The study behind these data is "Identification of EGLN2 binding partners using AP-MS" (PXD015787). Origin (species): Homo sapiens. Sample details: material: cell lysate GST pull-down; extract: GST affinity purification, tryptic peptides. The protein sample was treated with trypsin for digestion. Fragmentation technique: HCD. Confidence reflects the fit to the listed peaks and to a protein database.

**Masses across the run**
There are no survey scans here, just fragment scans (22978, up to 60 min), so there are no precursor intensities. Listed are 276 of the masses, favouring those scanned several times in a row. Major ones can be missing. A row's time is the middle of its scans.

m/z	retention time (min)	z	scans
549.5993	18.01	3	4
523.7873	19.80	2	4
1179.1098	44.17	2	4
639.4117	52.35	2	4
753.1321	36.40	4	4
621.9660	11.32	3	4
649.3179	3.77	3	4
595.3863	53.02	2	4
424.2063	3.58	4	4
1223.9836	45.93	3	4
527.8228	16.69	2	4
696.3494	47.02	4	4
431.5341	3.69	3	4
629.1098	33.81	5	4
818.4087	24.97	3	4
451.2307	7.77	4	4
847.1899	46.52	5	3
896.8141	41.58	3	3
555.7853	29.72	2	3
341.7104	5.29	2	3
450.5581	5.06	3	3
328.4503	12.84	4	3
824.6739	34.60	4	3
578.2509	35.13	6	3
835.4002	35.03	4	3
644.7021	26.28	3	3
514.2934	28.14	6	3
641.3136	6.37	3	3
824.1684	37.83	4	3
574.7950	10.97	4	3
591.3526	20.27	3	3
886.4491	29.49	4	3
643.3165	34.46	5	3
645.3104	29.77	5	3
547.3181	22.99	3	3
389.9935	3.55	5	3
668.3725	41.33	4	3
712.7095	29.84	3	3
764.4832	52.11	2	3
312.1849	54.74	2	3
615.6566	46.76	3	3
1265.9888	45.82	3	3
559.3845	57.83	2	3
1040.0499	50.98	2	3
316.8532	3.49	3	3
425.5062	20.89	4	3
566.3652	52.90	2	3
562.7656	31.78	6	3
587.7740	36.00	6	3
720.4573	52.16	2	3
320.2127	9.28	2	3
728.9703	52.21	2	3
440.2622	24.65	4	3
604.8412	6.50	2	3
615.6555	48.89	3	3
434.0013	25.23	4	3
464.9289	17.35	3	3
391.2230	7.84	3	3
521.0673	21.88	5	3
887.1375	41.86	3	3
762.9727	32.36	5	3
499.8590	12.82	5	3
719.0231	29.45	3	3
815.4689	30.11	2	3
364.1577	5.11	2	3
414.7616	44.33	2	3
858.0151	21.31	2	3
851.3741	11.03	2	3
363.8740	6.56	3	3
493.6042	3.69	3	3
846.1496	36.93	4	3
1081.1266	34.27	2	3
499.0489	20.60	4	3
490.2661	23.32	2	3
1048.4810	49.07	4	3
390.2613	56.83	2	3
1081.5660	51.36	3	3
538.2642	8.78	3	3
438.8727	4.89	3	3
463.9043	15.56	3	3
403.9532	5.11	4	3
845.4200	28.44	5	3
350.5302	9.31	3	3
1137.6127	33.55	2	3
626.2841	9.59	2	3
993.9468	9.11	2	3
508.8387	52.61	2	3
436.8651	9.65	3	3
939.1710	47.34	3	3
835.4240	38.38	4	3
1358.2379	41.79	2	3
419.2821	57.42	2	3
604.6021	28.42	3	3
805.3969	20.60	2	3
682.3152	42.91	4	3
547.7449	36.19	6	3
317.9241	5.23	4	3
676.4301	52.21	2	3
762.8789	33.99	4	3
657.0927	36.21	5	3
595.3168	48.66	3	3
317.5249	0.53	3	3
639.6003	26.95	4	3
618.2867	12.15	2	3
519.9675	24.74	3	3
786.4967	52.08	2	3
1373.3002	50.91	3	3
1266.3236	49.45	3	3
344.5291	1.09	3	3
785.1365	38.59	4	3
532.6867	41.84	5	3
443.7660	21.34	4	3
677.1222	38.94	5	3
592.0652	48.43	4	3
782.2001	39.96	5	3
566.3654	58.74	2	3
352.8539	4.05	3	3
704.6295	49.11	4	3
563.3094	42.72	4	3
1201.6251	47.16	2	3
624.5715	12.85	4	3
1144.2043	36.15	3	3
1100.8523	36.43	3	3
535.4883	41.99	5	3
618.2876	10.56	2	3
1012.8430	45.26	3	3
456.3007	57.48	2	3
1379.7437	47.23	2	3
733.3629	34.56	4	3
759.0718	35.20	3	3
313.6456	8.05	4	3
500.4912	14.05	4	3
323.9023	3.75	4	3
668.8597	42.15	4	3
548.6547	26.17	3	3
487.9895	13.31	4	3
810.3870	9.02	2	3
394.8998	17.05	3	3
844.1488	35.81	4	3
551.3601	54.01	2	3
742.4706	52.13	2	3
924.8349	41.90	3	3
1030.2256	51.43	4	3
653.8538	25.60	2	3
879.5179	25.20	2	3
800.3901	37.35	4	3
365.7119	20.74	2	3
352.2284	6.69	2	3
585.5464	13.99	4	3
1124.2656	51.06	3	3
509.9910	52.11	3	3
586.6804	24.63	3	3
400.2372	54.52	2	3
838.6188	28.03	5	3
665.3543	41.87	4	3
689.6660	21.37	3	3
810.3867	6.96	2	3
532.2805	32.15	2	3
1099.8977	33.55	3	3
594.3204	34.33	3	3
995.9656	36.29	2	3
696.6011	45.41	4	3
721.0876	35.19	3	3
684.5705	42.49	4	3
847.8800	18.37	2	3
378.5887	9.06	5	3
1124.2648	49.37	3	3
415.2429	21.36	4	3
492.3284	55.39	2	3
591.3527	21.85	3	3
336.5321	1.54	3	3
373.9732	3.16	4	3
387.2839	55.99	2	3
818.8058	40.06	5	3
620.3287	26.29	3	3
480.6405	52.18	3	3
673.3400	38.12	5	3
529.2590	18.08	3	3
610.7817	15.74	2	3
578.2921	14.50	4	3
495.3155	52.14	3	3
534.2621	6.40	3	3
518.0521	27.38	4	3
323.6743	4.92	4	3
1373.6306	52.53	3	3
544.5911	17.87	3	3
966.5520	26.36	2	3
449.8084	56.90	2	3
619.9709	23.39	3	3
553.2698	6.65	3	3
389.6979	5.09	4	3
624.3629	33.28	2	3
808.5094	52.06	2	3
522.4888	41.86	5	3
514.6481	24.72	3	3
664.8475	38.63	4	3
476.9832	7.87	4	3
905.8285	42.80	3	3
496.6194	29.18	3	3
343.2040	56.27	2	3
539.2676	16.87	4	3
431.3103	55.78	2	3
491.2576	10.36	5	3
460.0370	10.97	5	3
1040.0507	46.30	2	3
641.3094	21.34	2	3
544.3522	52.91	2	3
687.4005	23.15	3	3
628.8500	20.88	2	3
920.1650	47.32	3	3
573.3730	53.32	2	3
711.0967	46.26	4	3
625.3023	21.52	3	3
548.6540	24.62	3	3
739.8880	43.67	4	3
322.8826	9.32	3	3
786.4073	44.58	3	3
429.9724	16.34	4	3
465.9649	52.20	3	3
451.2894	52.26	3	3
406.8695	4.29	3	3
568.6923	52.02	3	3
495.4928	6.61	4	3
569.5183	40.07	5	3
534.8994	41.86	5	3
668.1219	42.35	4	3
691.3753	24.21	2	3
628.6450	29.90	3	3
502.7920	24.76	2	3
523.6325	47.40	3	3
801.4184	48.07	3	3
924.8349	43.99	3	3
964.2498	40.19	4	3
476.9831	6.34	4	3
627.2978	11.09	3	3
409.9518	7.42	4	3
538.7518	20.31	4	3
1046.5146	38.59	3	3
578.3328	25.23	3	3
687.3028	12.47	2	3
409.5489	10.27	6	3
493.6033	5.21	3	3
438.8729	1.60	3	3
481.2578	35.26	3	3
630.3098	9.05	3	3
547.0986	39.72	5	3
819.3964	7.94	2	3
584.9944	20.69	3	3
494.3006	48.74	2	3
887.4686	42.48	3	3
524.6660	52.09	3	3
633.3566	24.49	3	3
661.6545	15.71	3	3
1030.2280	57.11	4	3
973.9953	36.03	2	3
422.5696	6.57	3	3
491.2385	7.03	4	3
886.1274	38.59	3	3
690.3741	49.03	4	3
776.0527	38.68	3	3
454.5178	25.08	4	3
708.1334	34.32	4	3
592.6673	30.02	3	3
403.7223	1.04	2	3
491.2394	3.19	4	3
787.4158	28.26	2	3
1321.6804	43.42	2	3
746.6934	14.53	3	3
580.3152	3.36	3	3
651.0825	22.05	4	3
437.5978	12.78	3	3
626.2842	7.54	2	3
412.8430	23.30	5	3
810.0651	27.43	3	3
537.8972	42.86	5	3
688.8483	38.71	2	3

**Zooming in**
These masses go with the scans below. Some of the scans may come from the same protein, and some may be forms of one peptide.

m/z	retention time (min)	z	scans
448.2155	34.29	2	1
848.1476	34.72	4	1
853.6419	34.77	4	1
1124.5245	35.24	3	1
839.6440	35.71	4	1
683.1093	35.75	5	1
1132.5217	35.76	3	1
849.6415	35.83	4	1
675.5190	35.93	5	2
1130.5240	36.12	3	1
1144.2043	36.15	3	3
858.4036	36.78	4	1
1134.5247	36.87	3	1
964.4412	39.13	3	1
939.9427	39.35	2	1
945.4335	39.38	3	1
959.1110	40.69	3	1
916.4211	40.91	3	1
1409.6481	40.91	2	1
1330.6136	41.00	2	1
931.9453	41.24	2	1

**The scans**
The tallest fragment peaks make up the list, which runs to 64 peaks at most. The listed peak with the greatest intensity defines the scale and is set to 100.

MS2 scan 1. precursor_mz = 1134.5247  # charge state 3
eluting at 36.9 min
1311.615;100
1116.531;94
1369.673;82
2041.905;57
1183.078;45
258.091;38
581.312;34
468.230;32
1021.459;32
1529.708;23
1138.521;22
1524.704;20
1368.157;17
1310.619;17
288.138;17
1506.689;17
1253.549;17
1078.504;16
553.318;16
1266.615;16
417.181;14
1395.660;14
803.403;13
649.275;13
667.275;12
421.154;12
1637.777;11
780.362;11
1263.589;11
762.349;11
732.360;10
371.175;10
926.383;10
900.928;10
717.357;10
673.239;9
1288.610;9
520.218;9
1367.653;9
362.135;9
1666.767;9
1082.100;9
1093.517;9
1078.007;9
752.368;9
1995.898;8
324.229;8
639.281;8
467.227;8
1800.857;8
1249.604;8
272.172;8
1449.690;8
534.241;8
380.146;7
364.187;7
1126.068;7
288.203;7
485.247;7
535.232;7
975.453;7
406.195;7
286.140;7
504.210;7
Peak assignments: y2 +PR = 272.17, y8 = 732.36, y9 +A = 803.40, y12 +PSE = 1116.53, y15 +PGV = 1369.67, y16 +C[+57.0215] = 1529.71, y17 +H = 1666.77, y20 +PS[+27.9949]Y = 2041.91, y20++ = 1021.46, y21++ +L = 1078.01, y23++ +PL = 1183.08, y25++ +PC[+57.0215] = 1311.62, y26++ +L = 1368.16, y27++ +Y = 1449.69, b3 +MGV = 288.14, b4 +E = 417.18, b5 +S = 504.21, b6 +Y = 667.28, b7 +L = 780.36, b6-H2O = 649.28, b7-H2O = 762.35, a6 = 639.28, a7 = 752.37, int. PC[+57.0215] = 258.09, int. GVE = 286.14, int. PLL = 324.23, int. ESY-H2O = 362.14, int. SYL = 364.19, int. LPC[+57.0215] = 371.18, int. ESY = 380.15, int. LPC[+57.0215]P = 468.23, int. YLPC[+57.0215] = 534.24, int. PC[+57.0215]PLL = 581.31, int. PS[+27.9949]YHC[+57.0215] = 673.24, y21++ isotope = 1078.50
Proposed peptide: MGVESYLPC[+57.0215]PLLPS[+27.9949]YHC[+57.0215]PGVPSEASAGSGTPR, weak, 40%

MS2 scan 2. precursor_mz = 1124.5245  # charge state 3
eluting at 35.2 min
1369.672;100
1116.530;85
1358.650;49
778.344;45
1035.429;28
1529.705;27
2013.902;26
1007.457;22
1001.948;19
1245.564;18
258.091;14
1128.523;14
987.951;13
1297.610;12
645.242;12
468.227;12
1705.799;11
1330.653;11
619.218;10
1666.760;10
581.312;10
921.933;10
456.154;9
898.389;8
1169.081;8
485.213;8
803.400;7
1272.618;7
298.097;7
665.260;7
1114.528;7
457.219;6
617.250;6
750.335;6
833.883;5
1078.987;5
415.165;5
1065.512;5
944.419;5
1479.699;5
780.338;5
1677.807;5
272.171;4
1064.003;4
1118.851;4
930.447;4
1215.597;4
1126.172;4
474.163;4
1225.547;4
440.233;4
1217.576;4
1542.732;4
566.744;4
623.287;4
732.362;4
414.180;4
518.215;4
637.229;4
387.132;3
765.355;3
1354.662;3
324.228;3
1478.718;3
Peak assignments: y2 +PR = 272.17, y8 = 732.36, y9 +A = 803.40, y12 +PSE = 1116.53, y13 +V = 1215.60, y14 +G = 1272.62, y15 +P = 1369.67, y16 +C[+57.0215] = 1529.71, y16++ = 765.36, y17 +H = 1666.76, y17++ = 833.88, y20 +PSY = 2013.90, y20++ = 1007.46, y21++ +L = 1064.00, y25++ = 1297.61, b4 = 415.17, b6 +SY = 665.26, b7 +L = 778.34, b9 +PC[+57.0215] = 1035.43, b11 +PL = 1245.56, b12 +L = 1358.65, b14 +PS = 1542.73, b15 +Y = 1705.80, b16++ +H = 921.93, b17++ +C[+57.0215] = 1001.95, b19++ +PG = 1078.99, b20++ +V = 1128.52, a11 = 1217.58, a12 = 1330.65, a15 = 1677.81, prec-NH3+++ = 1118.85, int. PC[+57.0215] = 258.09, int. HC[+57.0215] = 298.10, int. PLL = 324.23, int. C[+57.0215]PGV = 414.18, int. LPC[+57.0215]P = 468.23, int. PSYH = 485.21, int. PC[+57.0215]PLL = 581.31, int. PSYHC[+57.0215] = 645.24
Proposed peptide: M[+15.9949]GVE[-18.0106]SYLPC[+57.0215]PLLPSYHC[+57.0215]PGVPSEASAGSGTPR, weak, 60%; alternatively M[+15.9949]GVES[-18.0106]YLPC[+57.0215]PLLPSYHC[+57.0215]PGVPSEASAGSGTPR, very weak, 30%
The fragments leave the site open.

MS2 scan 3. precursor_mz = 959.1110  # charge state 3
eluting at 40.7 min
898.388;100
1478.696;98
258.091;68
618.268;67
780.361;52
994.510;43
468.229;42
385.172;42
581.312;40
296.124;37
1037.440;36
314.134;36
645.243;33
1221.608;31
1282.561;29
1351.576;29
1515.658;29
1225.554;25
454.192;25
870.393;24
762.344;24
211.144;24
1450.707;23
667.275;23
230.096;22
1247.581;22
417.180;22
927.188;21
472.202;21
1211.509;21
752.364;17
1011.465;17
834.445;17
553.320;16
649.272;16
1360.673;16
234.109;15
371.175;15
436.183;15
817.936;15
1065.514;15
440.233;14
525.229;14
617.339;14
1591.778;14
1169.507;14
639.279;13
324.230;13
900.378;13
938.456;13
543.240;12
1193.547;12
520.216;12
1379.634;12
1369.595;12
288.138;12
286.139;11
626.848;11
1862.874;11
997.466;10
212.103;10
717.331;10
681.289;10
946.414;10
Peak assignments: y3 +SAG = 234.11, y7 = 618.27, y15 = 1515.66, b3 +MGV = 288.14, b4 +E = 417.18, b6 +SY = 667.28, b7 +L = 780.36, b9 +PC[+57.0215] = 1037.44, b11 +PL = 1247.58, b12 +L = 1360.67, b6-H2O = 649.27, b7-H2O = 762.34, a6 = 639.28, a7 = 752.36, int. GVE = 286.14, int. PSE-H2O = 296.12, int. PSE = 314.13, int. PLL = 324.23, int. LPC[+57.0215] = 371.18, int. PSEA = 385.17, int. LPC[+57.0215]P = 468.23, int. PSEAS = 472.20, int. PSEASA = 543.24, int. PC[+57.0215]PLL = 581.31, int. PSYHC[+57.0215] = 645.24
Proposed peptide: MGVESYLPC[+57.0215]PLLPSYHC[+57.0215]PGVPSEASAG, strong, 90%

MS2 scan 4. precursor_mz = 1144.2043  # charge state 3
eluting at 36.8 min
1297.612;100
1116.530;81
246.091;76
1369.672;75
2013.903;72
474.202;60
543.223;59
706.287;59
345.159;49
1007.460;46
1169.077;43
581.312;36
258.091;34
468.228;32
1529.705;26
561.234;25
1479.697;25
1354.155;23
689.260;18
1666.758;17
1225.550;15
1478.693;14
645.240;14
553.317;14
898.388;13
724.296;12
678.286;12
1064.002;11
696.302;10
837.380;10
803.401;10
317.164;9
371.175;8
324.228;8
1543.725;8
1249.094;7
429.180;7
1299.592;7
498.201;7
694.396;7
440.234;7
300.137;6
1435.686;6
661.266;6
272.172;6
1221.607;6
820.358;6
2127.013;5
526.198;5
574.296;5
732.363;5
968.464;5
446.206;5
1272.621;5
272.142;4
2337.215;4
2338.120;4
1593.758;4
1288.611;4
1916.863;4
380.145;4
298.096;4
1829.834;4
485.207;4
Peak assignments: y2 +PR = 272.17, y6 = 574.30, y8 +SA = 732.36, y9 +A = 803.40, y12 +PSE = 1116.53, y14 +GV = 1272.62, y15 +P = 1369.67, y16 +C[+57.0215] = 1529.71, y17 +H = 1666.76, y18 +Y = 1829.83, y19 +S = 1916.86, y20 +P = 2013.90, y20++ = 1007.46, y21 +L = 2127.01, y21++ = 1064.00, y23++ +PL = 1169.08, y24++ +C[+57.0215] = 1249.09, y25++ +P = 1297.61, y26++ +L = 1354.16, y27++ +Y = 1435.69, y29++ +ES = 1543.73, b2 +[+57.0215]-MG = 246.09, b3 +V = 345.16, b4 +E = 474.20, b5 +S = 561.23, b6 +Y = 724.30, b7 +L = 837.38, y25-H2O++ = 1288.61, b5-H2O = 543.22, b6-H2O = 706.29, a3 = 317.16, a4 = 446.21, a6 = 696.30, int. PC[+57.0215] = 258.09, int. HC[+57.0215] = 298.10, int. PLL = 324.23, int. LPC[+57.0215] = 371.18, int. ESY = 380.15, int. LPC[+57.0215]P = 468.23, int. PC[+57.0215]PLL = 581.31
Proposed peptide: [+57.0215]-MGVESYLPC[+57.0215]PLLPSYHC[+57.0215]PGVPSEASAGSGTPR, moderate, 75%

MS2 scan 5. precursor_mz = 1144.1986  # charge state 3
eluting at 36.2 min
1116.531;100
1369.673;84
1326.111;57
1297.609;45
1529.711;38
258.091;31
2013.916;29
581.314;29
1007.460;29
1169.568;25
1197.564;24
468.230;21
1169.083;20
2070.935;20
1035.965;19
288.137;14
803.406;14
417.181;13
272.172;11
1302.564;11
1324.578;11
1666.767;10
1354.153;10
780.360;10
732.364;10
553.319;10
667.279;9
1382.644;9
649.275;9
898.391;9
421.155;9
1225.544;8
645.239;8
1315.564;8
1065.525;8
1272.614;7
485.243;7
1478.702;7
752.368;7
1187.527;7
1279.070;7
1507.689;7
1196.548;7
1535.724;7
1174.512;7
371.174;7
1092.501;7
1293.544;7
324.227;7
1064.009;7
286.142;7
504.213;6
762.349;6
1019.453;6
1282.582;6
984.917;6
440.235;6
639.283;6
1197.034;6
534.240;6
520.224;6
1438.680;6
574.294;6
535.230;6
Peak assignments: no ion series assigned
Proposed peptide: unassigned

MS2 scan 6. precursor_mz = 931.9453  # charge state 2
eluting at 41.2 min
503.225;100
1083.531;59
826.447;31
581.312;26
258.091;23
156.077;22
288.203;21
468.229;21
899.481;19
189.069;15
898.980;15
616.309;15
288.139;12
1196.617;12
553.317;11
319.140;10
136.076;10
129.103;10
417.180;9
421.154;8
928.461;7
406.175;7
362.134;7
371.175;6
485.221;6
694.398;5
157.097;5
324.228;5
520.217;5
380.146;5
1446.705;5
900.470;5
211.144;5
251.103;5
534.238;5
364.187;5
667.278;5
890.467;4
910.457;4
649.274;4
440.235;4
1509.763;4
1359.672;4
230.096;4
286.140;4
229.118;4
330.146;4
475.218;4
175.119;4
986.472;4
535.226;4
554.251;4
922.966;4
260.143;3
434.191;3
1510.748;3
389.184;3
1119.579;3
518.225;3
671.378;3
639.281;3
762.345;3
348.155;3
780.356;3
Against scan 3, this peptide measures about 1012.44 Da lighter. Shared peaks include scan 3's b3, b4, b6 and b7. Moved by the same mass: scan 3's y15 to 503.23 (y4 here).
Peak assignments: y1 +H = 156.08, y2 +Y = 319.14, y3 +S = 406.18, y4 +P = 503.23, y5 +L = 616.31, y7 +PL = 826.45, y8 +C[+57.0215] = 986.47, y9 +P = 1083.53, y10 +L = 1196.62, y11 +Y = 1359.67, y12 +S = 1446.71, b2 +MG = 189.07, b3 +V = 288.14, b4 +E = 417.18, b6 +SY = 667.28, b7 +L = 780.36, y4-H2O = 485.22, b6-H2O = 649.27, b7-H2O = 762.35, a3 = 260.14, a4 = 389.18, a6 = 639.28, int. GV-CO = 129.10, int. GV = 157.10, int. LP = 211.14, int. VE = 229.12, int. PC[+57.0215]-CO = 230.10, int. SY = 251.10, int. PC[+57.0215] = 258.09, int. GVE = 286.14, int. PLL = 324.23, int. PSY-H2O = 330.15, int. PSY = 348.16, int. ESY-H2O = 362.13, int. SYL = 364.19, int. LPC[+57.0215] = 371.18, int. ESY = 380.15, int. LPC[+57.0215]P = 468.23, int. YLPC[+57.0215] = 534.24, int. PC[+57.0215]PLL = 581.31, int. PLLPSY = 671.38, imm(Y) = 136.08
Proposed peptide: MGVESYLPC[+57.0215]PLLPSYH, very strong, 99%

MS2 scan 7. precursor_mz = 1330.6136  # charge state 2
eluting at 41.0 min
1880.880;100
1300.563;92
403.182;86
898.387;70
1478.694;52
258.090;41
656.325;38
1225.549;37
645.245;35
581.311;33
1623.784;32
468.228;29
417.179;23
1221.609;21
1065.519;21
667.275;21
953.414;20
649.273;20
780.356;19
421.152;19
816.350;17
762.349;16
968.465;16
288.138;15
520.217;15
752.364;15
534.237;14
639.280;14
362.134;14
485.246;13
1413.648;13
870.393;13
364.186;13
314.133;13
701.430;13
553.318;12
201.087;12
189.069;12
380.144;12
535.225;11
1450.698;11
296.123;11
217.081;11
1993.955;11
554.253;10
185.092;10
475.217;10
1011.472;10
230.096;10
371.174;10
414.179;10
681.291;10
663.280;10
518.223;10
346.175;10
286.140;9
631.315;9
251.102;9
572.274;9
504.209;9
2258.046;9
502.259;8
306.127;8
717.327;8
Against scan 3, the neutral mass is about 215.10 Da lighter. The peaks in common include that scan's b3, b4, b6 and b7. Shifted by that mass: that scan's y15 to 1300.56 (y12 here).
Peak assignments: y3 +SEA = 306.13, y4 +P = 403.18, y7 +PGV = 656.33, y8 +C[+57.0215] = 816.35, y9 +H = 953.41, y12 +PSY = 1300.56, y13 +L = 1413.65, y15 +PL = 1623.78, y17 +PC[+57.0215] = 1880.88, y18 +L = 1993.96, b2 +MG = 189.07, b3 +V = 288.14, b4 +E = 417.18, b5 +S = 504.21, b6 +Y = 667.28, b7 +L = 780.36, b20 = 2258.05, y2-H2O = 201.09, b6-H2O = 649.27, b7-H2O = 762.35, a6 = 639.28, a7 = 752.36, int. PS = 185.09, int. ES = 217.08, int. PC[+57.0215]-CO = 230.10, int. SY = 251.10, int. PC[+57.0215] = 258.09, int. GVE = 286.14, int. PSE-H2O = 296.12, int. PSE = 314.13, int. SYL-H2O = 346.18, int. ESY-H2O = 362.13, int. SYL = 364.19, int. LPC[+57.0215] = 371.17, int. ESY = 380.14, int. C[+57.0215]PGV = 414.18, int. LPC[+57.0215]P = 468.23, int. YLPC[+57.0215] = 534.24, int. PC[+57.0215]PLL = 581.31, int. PSYHC[+57.0215] = 645.25
Proposed peptide: MGVESYLPC[+57.0215]PLLPSYHC[+57.0215]PGVPSEA, very strong, 99%

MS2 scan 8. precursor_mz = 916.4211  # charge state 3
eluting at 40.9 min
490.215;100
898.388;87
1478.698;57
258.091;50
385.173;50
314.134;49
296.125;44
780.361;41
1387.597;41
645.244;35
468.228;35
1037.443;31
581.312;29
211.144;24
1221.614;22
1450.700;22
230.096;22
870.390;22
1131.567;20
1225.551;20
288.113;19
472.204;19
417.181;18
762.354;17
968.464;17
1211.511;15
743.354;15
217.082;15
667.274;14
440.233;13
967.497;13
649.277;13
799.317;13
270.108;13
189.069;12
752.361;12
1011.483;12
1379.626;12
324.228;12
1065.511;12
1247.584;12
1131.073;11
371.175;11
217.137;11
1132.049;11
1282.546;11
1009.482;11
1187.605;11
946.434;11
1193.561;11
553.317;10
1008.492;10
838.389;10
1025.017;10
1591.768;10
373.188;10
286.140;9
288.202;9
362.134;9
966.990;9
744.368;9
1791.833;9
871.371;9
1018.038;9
Compared with scan 7, the neutral mass is about 87.03 Da heavier. Recurring here: that scan's b2, b4, b6 and b7. Shifted by that mass: scan 7's y4 to 490.22 (y5 here), y7 to 743.35 (y8 here), y12 to 1387.60 (y13 here).
Peak assignments: y5 = 490.22, y8 +PGV = 743.35, y13 = 1387.60, b2 +MG = 189.07, b4 +VE = 417.18, b6 +SY = 667.27, b7 +L = 780.36, b9 +PC[+57.0215] = 1037.44, b11 +PL = 1247.58, y5-H2O = 472.20, b7-H2O = 762.35, a7 = 752.36, int. GVE = 286.14, int. PSE-H2O = 296.13, int. PSE = 314.13, int. PLL = 324.23, int. LPC[+57.0215] = 371.18, int. PSEA = 385.17, int. LPC[+57.0215]P = 468.23, int. PC[+57.0215]PLL = 581.31, int. PSYHC[+57.0215] = 645.24
Proposed peptide: MGVESYLPC[+57.0215]PLLPSYHC[+57.0215]PGVPSEAS, strong, 90%

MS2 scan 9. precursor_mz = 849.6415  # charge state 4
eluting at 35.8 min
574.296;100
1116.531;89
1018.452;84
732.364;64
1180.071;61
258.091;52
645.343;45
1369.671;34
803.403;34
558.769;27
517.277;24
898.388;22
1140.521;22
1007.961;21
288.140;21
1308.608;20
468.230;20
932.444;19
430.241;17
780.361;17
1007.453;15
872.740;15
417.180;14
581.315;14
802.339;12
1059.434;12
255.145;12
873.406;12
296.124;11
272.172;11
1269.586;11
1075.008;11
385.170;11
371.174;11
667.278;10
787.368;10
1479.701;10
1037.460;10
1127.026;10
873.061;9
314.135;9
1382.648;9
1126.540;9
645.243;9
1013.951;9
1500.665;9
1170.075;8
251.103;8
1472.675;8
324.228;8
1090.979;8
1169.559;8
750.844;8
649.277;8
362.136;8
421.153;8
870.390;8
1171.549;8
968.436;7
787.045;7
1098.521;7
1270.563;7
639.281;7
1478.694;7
Peak assignments: no ion series assigned
Proposed peptide: none found

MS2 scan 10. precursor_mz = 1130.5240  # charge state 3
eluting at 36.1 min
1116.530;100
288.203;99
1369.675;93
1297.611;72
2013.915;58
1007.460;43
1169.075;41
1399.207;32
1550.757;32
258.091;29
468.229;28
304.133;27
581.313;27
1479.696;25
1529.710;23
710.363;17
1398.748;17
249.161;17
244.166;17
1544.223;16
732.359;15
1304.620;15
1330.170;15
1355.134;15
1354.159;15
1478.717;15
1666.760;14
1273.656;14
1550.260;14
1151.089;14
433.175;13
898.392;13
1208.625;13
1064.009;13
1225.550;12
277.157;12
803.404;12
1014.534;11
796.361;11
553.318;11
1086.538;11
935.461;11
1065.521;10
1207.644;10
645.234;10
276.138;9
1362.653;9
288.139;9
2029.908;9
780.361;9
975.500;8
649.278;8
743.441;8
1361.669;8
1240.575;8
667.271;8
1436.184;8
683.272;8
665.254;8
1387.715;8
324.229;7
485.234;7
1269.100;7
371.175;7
Peak assignments: y8 = 732.36, y9 +A = 803.40, y12 +PSE = 1116.53, y15 +PGV = 1369.68, y16 +C[+57.0215] = 1529.71, y17 +H = 1666.76, y20 +PSY = 2013.92, y20++ = 1007.46, y21++ +L = 1064.01, y23++ +PL = 1169.08, y25++ +PC[+57.0215] = 1297.61, y26++ +L = 1354.16, b3 +M[+15.9949]GV = 304.13, b4 +E = 433.18, b6 +SY = 683.27, b7 +L = 796.36, y24-NH3++ = 1240.58, b6-H2O = 665.25, a3 = 276.14, int. YL-CO = 249.16, int. PC[+57.0215] = 258.09, int. YL = 277.16, int. PLL = 324.23, int. LPC[+57.0215] = 371.18, int. LPC[+57.0215]P = 468.23, int. PC[+57.0215]PLL = 581.31
Proposed peptide: M[+15.9949]GVESYLPC[+57.0215]PLLPSYHC[+57.0215]PGVPSEASAGSGTPR, strong, 90%

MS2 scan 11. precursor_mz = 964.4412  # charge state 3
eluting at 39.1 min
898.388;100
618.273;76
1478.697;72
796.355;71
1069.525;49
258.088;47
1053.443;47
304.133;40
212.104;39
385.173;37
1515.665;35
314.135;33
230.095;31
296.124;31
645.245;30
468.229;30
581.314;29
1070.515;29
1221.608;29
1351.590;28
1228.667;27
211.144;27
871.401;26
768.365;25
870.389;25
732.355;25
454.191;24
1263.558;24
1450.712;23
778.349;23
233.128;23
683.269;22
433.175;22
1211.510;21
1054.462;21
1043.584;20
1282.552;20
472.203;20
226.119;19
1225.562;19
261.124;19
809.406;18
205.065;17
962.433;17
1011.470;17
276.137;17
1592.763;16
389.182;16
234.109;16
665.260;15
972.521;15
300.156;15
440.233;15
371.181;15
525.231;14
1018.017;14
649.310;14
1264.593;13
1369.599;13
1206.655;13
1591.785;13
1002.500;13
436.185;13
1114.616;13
Compared with scan 3, this peptide measures about 15.99 Da heavier. Shared peaks include that scan's y3, y7 and y15. Shifted by that mass: that scan's b3 to 304.13, b4 to 433.18, b6 to 683.27, b7 to 796.36, b9 to 1053.44.
Peak assignments: y3 +SAG = 234.11, y7 = 618.27, y15 = 1515.67, b2 +M[+15.9949]G = 205.07, b3 +V = 304.13, b4 +E = 433.18, b6 +SY = 683.27, b7 +L = 796.36, b9 +PC[+57.0215] = 1053.44, b6-H2O = 665.26, b7-CH4SO = 732.36, b7-H2O = 778.35, a3 = 276.14, a7 = 768.37, int. PSE-H2O = 296.12, int. PSE = 314.14, int. PSEA = 385.17, int. LPC[+57.0215]P = 468.23, int. PSEAS = 472.20, int. PC[+57.0215]PLL = 581.31, int. PSYHC[+57.0215] = 645.25
Proposed peptide: M[+15.9949]GVESYLPC[+57.0215]PLLPSYHC[+57.0215]PGVPSEASAG, strong, 90%

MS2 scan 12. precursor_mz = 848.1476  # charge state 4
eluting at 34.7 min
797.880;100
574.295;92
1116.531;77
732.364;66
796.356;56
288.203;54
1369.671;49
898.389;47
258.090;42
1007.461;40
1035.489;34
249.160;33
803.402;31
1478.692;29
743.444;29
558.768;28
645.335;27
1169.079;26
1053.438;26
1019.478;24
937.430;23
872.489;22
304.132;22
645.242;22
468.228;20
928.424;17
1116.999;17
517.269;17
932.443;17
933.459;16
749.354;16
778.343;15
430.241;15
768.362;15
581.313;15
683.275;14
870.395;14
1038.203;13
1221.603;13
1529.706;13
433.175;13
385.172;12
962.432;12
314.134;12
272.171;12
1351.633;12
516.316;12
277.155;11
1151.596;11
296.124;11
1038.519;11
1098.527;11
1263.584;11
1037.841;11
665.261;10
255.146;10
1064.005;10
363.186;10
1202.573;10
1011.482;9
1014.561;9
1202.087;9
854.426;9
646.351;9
The same neutral mass as scan 10, in a different charge state. Shared peaks include scan 10's y8, y9, y12, y15, y16, y20++, y21++ and y23++.
Peak assignments: y2 +PR = 272.17, y4 +GT = 430.24, y5 +S = 517.27, y6 +G = 574.30, y7 +A = 645.34, y8 +S = 732.36, y9 +A = 803.40, y10 +E = 932.44, y11 +S = 1019.48, y12 +P = 1116.53, y12++ = 558.77, y15 +PGV = 1369.67, y16 +C[+57.0215] = 1529.71, y20++ = 1007.46, y21++ +L = 1064.01, y23++ +PL = 1169.08, b3 +M[+15.9949]GV = 304.13, b4 +E = 433.18, b6 +SY = 683.28, b7 +L = 796.36, b9 +PC[+57.0215] = 1053.44, b11 +PL = 1263.58, y2-NH3 = 255.15, y12-H2O = 1098.53, b6-H2O = 665.26, b7-H2O = 778.34, a7 = 768.36, int. YL-CO = 249.16, int. PC[+57.0215] = 258.09, int. YL = 277.16, int. PSE-H2O = 296.12, int. PSE = 314.13, int. PSEA = 385.17, int. LPC[+57.0215]P = 468.23, int. PC[+57.0215]PLL = 581.31, int. PSYHC[+57.0215] = 645.24
Proposed peptide: M[+15.9949]GVESYLPC[+57.0215]PLLPSYHC[+57.0215]PGVPSEASAGSGTPR, very strong, 99%

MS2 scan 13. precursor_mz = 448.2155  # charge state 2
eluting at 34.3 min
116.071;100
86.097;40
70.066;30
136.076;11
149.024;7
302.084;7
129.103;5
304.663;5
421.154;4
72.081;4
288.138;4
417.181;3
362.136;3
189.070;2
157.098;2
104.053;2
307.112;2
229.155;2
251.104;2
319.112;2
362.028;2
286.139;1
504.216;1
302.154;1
Compared with scan 6, this peptide measures about 967.46 Da lighter. Recurring here: scan 6's b2, b3 and b4. Shifted by that mass: that scan's y9 to 116.07 (y1 here), y10 to 229.16 (y2 here).
Peak assignments: y1 +P = 116.07, y2 +L = 229.16, b2 +MG = 189.07, b3 +V = 288.14, b4 +E = 417.18, b5 +S = 504.22, int. GV-CO = 129.10, int. GV = 157.10, int. SY = 251.10, int. GVE = 286.14, imm(P) = 70.07, imm(V) = 72.08, imm(L/I) = 86.10, imm(M) = 104.05, imm(Y) = 136.08
Proposed peptide: MGVESYLP, very strong, 99%

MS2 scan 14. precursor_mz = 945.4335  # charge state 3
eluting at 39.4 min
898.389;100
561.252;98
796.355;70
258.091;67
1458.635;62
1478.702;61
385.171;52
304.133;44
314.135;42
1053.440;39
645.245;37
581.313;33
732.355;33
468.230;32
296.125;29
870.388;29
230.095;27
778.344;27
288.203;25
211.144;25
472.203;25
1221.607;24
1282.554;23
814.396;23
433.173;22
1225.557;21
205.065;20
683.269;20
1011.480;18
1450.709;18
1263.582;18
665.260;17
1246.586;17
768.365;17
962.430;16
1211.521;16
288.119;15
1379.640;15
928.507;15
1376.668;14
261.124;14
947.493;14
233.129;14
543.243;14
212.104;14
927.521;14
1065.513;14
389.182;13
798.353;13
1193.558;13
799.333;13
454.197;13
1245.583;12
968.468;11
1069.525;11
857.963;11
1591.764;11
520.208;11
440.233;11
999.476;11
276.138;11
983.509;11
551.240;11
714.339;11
Relative to scan 11, this peptide measures about 57.02 Da lighter. The peaks in common include scan 11's b2, b3, b4, b6, b7 and b9. Moved by the same mass: that scan's y7 to 561.25 (y6 here), y15 to 1458.64 (y14 here).
Peak assignments: y6 = 561.25, y9 +PGV = 814.40, y14 = 1458.64, b2 +M[+15.9949]G = 205.07, b3 +V = 304.13, b4 +E = 433.17, b5 +S = 520.21, b6 +Y = 683.27, b7 +L = 796.36, b9 +PC[+57.0215] = 1053.44, b11 +PL = 1263.58, b12 +L = 1376.67, y6-H2O = 543.24, b6-H2O = 665.26, b7-CH4SO = 732.36, b7-H2O = 778.34, a3 = 276.14, a7 = 768.37, int. SEA = 288.12, int. PSE-H2O = 296.13, int. PSE = 314.14, int. PSEA = 385.17, int. LPC[+57.0215]P = 468.23, int. PSEAS = 472.20, int. PC[+57.0215]PLL = 581.31, int. PSYHC[+57.0215] = 645.25
Proposed peptide: M[+15.9949]GVESYLPC[+57.0215]PLLPSYHC[+57.0215]PGVPSEASA, strong, 90%

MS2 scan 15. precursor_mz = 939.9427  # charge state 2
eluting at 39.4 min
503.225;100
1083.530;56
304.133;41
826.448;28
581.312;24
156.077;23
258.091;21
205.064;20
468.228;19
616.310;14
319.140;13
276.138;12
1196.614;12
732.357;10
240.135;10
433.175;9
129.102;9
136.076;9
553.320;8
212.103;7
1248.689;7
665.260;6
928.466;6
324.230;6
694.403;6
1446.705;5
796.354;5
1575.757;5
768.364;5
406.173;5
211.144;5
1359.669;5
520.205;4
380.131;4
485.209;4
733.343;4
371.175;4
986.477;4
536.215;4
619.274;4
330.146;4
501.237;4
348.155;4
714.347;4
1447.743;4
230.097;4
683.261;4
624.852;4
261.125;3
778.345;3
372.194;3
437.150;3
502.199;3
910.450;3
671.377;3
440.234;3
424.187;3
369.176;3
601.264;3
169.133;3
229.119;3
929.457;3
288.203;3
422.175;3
Against scan 6, this peptide measures about 15.99 Da heavier. The peaks in common include scan 6's y4, y5, y7, y8, y9, y10, y11 and y12. Shifted by that mass: scan 6's b2 to 205.06, b3 to 304.13, b4 to 433.18, b7 to 796.35.
Peak assignments: y1 +H = 156.08, y2 +Y = 319.14, y3 +S = 406.17, y4 +P = 503.23, y5 +L = 616.31, y7 +PL = 826.45, y8 +C[+57.0215] = 986.48, y9 +P = 1083.53, y10 +L = 1196.61, y11 +Y = 1359.67, y12 +S = 1446.71, y13 +E = 1575.76, b2 +M[+15.9949]G = 205.06, b3 +V = 304.13, b4 +E = 433.18, b5 +S = 520.21, b7 +YL = 796.35, y4-H2O = 485.21, b3-CH4SO = 240.14, b4-CH4SO = 369.18, b5-H2O = 502.20, b6-CH4SO = 619.27, b6-H2O = 665.26, b7-CH4SO = 732.36, b7-H2O = 778.35, a3 = 276.14, a7 = 768.36, int. LP = 211.14, int. VE = 229.12, int. PC[+57.0215]-CO = 230.10, int. PC[+57.0215] = 258.09, int. PLL = 324.23, int. PSY-H2O = 330.15, int. PSY = 348.16, int. LPC[+57.0215] = 371.18, int. LPC[+57.0215]P = 468.23, int. PC[+57.0215]PLL = 581.31, int. PLLPSY = 671.38, imm(Y) = 136.08
Proposed peptide: M[+15.9949]GVESYLPC[+57.0215]PLLPSYH, very strong, 99%

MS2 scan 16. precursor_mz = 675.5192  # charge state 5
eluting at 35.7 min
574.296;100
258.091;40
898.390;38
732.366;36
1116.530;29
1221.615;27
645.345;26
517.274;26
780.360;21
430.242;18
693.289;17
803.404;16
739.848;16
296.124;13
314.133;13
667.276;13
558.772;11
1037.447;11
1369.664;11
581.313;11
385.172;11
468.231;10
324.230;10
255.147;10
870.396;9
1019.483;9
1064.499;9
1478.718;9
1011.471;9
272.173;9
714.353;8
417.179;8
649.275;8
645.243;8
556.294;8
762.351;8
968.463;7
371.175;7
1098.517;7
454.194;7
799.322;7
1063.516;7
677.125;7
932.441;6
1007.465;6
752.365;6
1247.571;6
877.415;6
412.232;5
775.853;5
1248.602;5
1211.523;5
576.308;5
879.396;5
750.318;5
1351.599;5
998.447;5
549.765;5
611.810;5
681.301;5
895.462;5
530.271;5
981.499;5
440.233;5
Against scan 10, the neutral mass is about 15.99 Da lighter. Recurring here: that scan's y8, y9, y12, y15 and y20++. Moved by the same mass: scan 10's b4 to 417.18, b6 to 667.28, b7 to 780.36.
Peak assignments: y2 +PR = 272.17, y4 +GT = 430.24, y5 +S = 517.27, y6 +G = 574.30, y8 +SA = 732.37, y9 +A = 803.40, y10 +E = 932.44, y11 +S = 1019.48, y12 +P = 1116.53, y12++ = 558.77, y15 +PGV = 1369.66, y20++ = 1007.47, b4 = 417.18, b6 +SY = 667.28, b7 +L = 780.36, b8 +P = 877.42, b9 +C[+57.0215] = 1037.45, b11 +PL = 1247.57, y2-NH3 = 255.15, y4-H2O = 412.23, y8-H2O = 714.35, y12-H2O = 1098.52, y12-H2O++ = 549.77, y20-H2O++ = 998.45, b7-H2O = 762.35, a7 = 752.37, int. PC[+57.0215] = 258.09, int. PSE-H2O = 296.12, int. PSE = 314.13, int. PLL = 324.23, int. LPC[+57.0215] = 371.18, int. PSEA = 385.17, int. LPC[+57.0215]P = 468.23, int. PC[+57.0215]PLL = 581.31, int. PSYHC[+57.0215] = 645.24
Proposed peptide: MGVESYLPC[+57.0215]PLLPSYHC[+57.0215]PGVPSEASAGSGTPR, very strong, 99%

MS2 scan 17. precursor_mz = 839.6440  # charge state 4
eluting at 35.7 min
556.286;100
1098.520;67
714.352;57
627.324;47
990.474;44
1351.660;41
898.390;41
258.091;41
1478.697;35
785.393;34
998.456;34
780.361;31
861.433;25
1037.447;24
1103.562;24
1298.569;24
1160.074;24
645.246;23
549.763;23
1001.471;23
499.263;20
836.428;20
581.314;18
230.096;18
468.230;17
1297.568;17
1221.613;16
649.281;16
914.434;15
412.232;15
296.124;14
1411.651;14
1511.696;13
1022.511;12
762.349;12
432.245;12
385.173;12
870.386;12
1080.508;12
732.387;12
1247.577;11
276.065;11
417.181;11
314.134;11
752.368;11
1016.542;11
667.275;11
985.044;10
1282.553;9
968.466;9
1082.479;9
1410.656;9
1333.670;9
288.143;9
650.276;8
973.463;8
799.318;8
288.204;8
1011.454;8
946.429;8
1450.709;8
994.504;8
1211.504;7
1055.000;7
Relative to scan 16, the neutral mass is about 18.01 Da lighter. The peaks in common include that scan's b4, b6, b7, b9 and b11. Moved by the same mass: that scan's y4 to 412.23, y5 to 499.26, y6 to 556.29, y8 to 714.35, y9 to 785.39.
Peak assignments: y4 = 412.23, y5 +S = 499.26, y6 +G = 556.29, y7 +A = 627.32, y8 +S = 714.35, y9 +A = 785.39, y10 +E = 914.43, y11 +S = 1001.47, y12 +P = 1098.52, y12++ = 549.76, y15 +PGV = 1351.66, y16 +C[+57.0215] = 1511.70, y20++ = 998.46, y21++ +L = 1055.00, y23++ +PL = 1160.07, b4 = 417.18, b6 +SY = 667.28, b7 +L = 780.36, b9 +PC[+57.0215] = 1037.45, b11 +PL = 1247.58, y12-H2O = 1080.51, b7-H2O = 762.35, a7 = 752.37, int. PC[+57.0215]-CO = 230.10, int. PC[+57.0215] = 258.09, int. PSE-H2O = 296.12, int. PSE = 314.13, int. PSEA = 385.17, int. LPC[+57.0215]P = 468.23, int. PC[+57.0215]PLL = 581.31, int. PSYHC[+57.0215] = 645.25
Proposed peptide: MGVESYLPC[+57.0215]PLLPSYHC[+57.0215]PGVPSEASAGSGT[-18.0106]PR, moderate, 70%; alternatively MGVESYLPC[+57.0215]PLLPSYHC[+57.0215]PGVPSEASAGS[-18.0106]GTPR, very weak, 15%
The fragments leave the site open.

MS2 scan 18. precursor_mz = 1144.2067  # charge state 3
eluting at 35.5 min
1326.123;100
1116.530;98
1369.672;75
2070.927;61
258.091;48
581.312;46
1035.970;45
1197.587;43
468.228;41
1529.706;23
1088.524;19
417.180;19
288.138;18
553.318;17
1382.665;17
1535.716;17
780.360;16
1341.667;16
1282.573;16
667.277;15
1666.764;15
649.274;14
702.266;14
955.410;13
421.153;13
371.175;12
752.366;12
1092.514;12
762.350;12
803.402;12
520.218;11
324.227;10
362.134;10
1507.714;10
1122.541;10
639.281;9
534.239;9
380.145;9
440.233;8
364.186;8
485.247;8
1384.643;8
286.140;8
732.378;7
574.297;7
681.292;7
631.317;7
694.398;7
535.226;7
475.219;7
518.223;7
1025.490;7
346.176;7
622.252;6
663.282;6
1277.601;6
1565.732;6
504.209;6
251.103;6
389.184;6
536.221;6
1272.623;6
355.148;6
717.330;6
Peak assignments: no ion series assigned
Proposed peptide: none found

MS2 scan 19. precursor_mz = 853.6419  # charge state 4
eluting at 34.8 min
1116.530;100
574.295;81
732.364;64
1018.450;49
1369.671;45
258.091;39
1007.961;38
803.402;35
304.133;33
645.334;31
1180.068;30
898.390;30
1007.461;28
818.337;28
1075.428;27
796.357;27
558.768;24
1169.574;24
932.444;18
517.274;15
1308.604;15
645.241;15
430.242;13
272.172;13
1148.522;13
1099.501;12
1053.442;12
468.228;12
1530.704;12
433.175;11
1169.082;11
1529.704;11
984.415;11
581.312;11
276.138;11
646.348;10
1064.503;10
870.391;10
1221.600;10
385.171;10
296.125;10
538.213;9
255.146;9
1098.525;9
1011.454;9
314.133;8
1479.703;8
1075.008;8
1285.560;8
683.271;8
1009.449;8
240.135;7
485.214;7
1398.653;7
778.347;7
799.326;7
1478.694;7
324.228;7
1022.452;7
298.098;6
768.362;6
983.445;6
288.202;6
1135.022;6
Peak assignments: no ion series assigned
Proposed peptide: unassigned

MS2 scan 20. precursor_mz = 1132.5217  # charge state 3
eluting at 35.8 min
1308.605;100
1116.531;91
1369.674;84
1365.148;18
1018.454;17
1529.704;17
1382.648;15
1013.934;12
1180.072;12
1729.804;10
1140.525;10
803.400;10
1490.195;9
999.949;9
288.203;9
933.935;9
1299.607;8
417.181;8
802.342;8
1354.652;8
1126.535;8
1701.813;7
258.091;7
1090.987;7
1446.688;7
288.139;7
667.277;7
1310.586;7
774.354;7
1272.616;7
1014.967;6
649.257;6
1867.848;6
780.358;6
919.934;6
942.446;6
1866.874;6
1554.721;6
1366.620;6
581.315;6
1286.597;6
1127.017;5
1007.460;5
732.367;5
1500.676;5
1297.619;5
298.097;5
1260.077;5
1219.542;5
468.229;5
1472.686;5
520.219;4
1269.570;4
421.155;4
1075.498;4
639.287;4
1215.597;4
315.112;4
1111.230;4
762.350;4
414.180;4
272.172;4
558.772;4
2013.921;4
Peak assignments: no ion series assigned
Proposed peptide: unidentified

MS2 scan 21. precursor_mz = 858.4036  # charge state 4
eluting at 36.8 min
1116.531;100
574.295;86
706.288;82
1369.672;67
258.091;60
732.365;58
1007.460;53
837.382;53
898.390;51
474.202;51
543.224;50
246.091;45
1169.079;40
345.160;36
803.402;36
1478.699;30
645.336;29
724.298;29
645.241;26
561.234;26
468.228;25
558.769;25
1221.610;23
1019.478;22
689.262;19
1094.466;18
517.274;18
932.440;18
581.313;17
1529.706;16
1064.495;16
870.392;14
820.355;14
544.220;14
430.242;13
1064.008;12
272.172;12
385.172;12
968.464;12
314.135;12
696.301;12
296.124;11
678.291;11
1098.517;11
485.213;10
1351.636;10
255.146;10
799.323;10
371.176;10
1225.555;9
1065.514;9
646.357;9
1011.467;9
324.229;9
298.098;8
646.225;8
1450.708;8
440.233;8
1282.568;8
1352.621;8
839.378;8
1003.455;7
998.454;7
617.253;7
Relative to scan 16, the neutral mass is about 57.03 Da heavier. The peaks in common include that scan's y8, y9, y10, y11, y12, y12++, y15 and y20++. Shifted by that mass: scan 16's b4 to 474.20, b6 to 724.30, b7 to 837.38, b9 to 1094.47.
Peak assignments: y2 +PR = 272.17, y4 +GT = 430.24, y5 +S = 517.27, y6 +G = 574.30, y7 +A = 645.34, y8 +S = 732.37, y9 +A = 803.40, y10 +E = 932.44, y11 +S = 1019.48, y12 +P = 1116.53, y12++ = 558.77, y15 +PGV = 1369.67, y16 +C[+57.0215] = 1529.71, y20++ = 1007.46, y21++ +L = 1064.01, y23++ +PL = 1169.08, b2 +[+57.0215]-MG = 246.09, b3 +V = 345.16, b4 +E = 474.20, b5 +S = 561.23, b6 +Y = 724.30, b7 +L = 837.38, b9 +PC[+57.0215] = 1094.47, y2-NH3 = 255.15, y12-H2O = 1098.52, y20-H2O++ = 998.45, b5-H2O = 543.22, b6-H2O = 706.29, a6 = 696.30, int. PC[+57.0215] = 258.09, int. PSE-H2O = 296.12, int. HC[+57.0215] = 298.10, int. PSE = 314.14, int. PLL = 324.23, int. LPC[+57.0215] = 371.18, int. PSEA = 385.17, int. LPC[+57.0215]P = 468.23, int. PSYH = 485.21, int. PC[+57.0215]PLL = 581.31
Proposed peptide: [+57.0215]-MGVESYLPC[+57.0215]PLLPSYHC[+57.0215]PGVPSEASAGSGTPR, moderate, 70%; alternatively M[+57.0215]GVESYLPC[+57.0215]PLLPSYHC[+57.0215]PGVPSEASAGSGTPR, very weak, 5%
The fragments leave the site open.

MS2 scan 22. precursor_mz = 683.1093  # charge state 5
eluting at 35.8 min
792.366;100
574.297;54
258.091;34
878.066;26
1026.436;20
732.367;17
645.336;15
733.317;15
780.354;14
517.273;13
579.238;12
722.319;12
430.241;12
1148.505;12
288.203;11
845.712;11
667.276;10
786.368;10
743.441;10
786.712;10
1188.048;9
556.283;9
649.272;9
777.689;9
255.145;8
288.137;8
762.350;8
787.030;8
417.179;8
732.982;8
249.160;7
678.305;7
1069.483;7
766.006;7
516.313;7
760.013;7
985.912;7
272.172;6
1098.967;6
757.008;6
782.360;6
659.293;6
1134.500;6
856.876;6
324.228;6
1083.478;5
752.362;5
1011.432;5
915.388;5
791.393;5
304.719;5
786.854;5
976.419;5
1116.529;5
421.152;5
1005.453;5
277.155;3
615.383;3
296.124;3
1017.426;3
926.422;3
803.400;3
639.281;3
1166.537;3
Peak assignments: no ion series assigned
Proposed peptide: no peptide assigned

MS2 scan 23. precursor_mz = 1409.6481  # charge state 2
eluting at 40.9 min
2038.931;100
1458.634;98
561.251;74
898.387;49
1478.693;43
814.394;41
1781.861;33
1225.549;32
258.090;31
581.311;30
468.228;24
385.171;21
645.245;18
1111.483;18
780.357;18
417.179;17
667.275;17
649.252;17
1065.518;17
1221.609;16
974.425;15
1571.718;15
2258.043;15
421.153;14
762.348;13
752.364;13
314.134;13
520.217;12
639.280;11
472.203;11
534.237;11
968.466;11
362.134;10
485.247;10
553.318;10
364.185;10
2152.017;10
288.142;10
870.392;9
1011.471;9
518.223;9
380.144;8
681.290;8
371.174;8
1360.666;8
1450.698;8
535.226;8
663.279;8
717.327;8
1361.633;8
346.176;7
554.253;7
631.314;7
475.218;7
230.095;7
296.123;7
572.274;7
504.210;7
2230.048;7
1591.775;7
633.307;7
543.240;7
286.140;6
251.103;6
Relative to scan 14, this peptide measures about 16.00 Da lighter. Recurring here: scan 14's y6, y9 and y14. Moved by the same mass: scan 14's b3 to 288.14, b4 to 417.18, b5 to 504.21, b6 to 667.28, b7 to 780.36.
Peak assignments: y6 = 561.25, y9 +PGV = 814.39, y10 +C[+57.0215] = 974.43, y11 +H = 1111.48, y13++ +SY = 681.29, y14 +P = 1458.63, y15 +L = 1571.72, y17 +PL = 1781.86, y19 +PC[+57.0215] = 2038.93, y20 +L = 2152.02, b3 +MGV = 288.14, b4 +E = 417.18, b5 +S = 504.21, b6 +Y = 667.28, b7 +L = 780.36, b12 = 1360.67, b20 = 2258.04, y6-H2O = 543.24, b7-H2O = 762.35, a6 = 639.28, a7 = 752.36, a20 = 2230.05, int. PC[+57.0215]-CO = 230.10, int. SY = 251.10, int. PC[+57.0215] = 258.09, int. GVE = 286.14, int. PSE-H2O = 296.12, int. PSE = 314.13, int. SYL-H2O = 346.18, int. ESY-H2O = 362.13, int. SYL = 364.19, int. LPC[+57.0215] = 371.17, int. ESY = 380.14, int. PSEA = 385.17, int. LPC[+57.0215]P = 468.23, int. PSEAS = 472.20, int. YLPC[+57.0215] = 534.24, int. PC[+57.0215]PLL = 581.31, int. PSYHC[+57.0215] = 645.25
Proposed peptide: MGVESYLPC[+57.0215]PLLPSYHC[+57.0215]PGVPSEASA, very strong, 99%

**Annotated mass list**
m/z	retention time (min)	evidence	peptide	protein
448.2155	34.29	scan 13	MGVESYLP	EGLN2
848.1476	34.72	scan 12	M[+15.9949]GVESYLPC[+57.0215]PLLPSYHC[+57.0215]PGVPSEASAGSGTPR	EGLN2
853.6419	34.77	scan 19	unknown	-
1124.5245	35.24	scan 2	M[+15.9949]GVE[-18.0106]SYLPC[+57.0215]PLLPSYHC[+57.0215]PGVPSEASAGSGTPR (site uncertain)	EGLN2
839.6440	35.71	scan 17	MGVESYLPC[+57.0215]PLLPSYHC[+57.0215]PGVPSEASAGSGT[-18.0106]PR (site uncertain)	EGLN2
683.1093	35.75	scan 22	unknown	-
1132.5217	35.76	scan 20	unknown	-
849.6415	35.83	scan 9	unknown	-
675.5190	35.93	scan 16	MGVESYLPC[+57.0215]PLLPSYHC[+57.0215]PGVPSEASAGSGTPR	EGLN2
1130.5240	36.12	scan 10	M[+15.9949]GVESYLPC[+57.0215]PLLPSYHC[+57.0215]PGVPSEASAGSGTPR	EGLN2
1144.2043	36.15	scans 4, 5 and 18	[+57.0215]-MGVESYLPC[+57.0215]PLLPSYHC[+57.0215]PGVPSEASAGSGTPR (uncertain)	EGLN2, if the peptide is right
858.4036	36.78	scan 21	[+57.0215]-MGVESYLPC[+57.0215]PLLPSYHC[+57.0215]PGVPSEASAGSGTPR (uncertain)	EGLN2, if the peptide is right
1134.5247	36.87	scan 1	MGVESYLPC[+57.0215]PLLPS[+27.9949]YHC[+57.0215]PGVPSEASAGSGTPR (only a guess)	EGLN2, if the peptide is right
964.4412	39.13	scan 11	M[+15.9949]GVESYLPC[+57.0215]PLLPSYHC[+57.0215]PGVPSEASAG	EGLN2
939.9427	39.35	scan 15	M[+15.9949]GVESYLPC[+57.0215]PLLPSYH	EGLN2
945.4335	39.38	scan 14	M[+15.9949]GVESYLPC[+57.0215]PLLPSYHC[+57.0215]PGVPSEASA	EGLN2
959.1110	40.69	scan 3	MGVESYLPC[+57.0215]PLLPSYHC[+57.0215]PGVPSEASAG	EGLN2
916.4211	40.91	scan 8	MGVESYLPC[+57.0215]PLLPSYHC[+57.0215]PGVPSEAS	EGLN2
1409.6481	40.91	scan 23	MGVESYLPC[+57.0215]PLLPSYHC[+57.0215]PGVPSEASA	EGLN2
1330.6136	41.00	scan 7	MGVESYLPC[+57.0215]PLLPSYHC[+57.0215]PGVPSEA	EGLN2
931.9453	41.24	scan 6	MGVESYLPC[+57.0215]PLLPSYH	EGLN2

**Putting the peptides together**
- Scans 2, 3, 6, 7, 8, 10, 11, 12, 13, 14, 15, 16, 17 and 23: 7 peptides of Prolyl hydroxylase EGLN2 (EGLN2, Q96KS0). These scans cover residues 34-65 of its 407 residues. Scans 1, 4 and 21 may belong here too.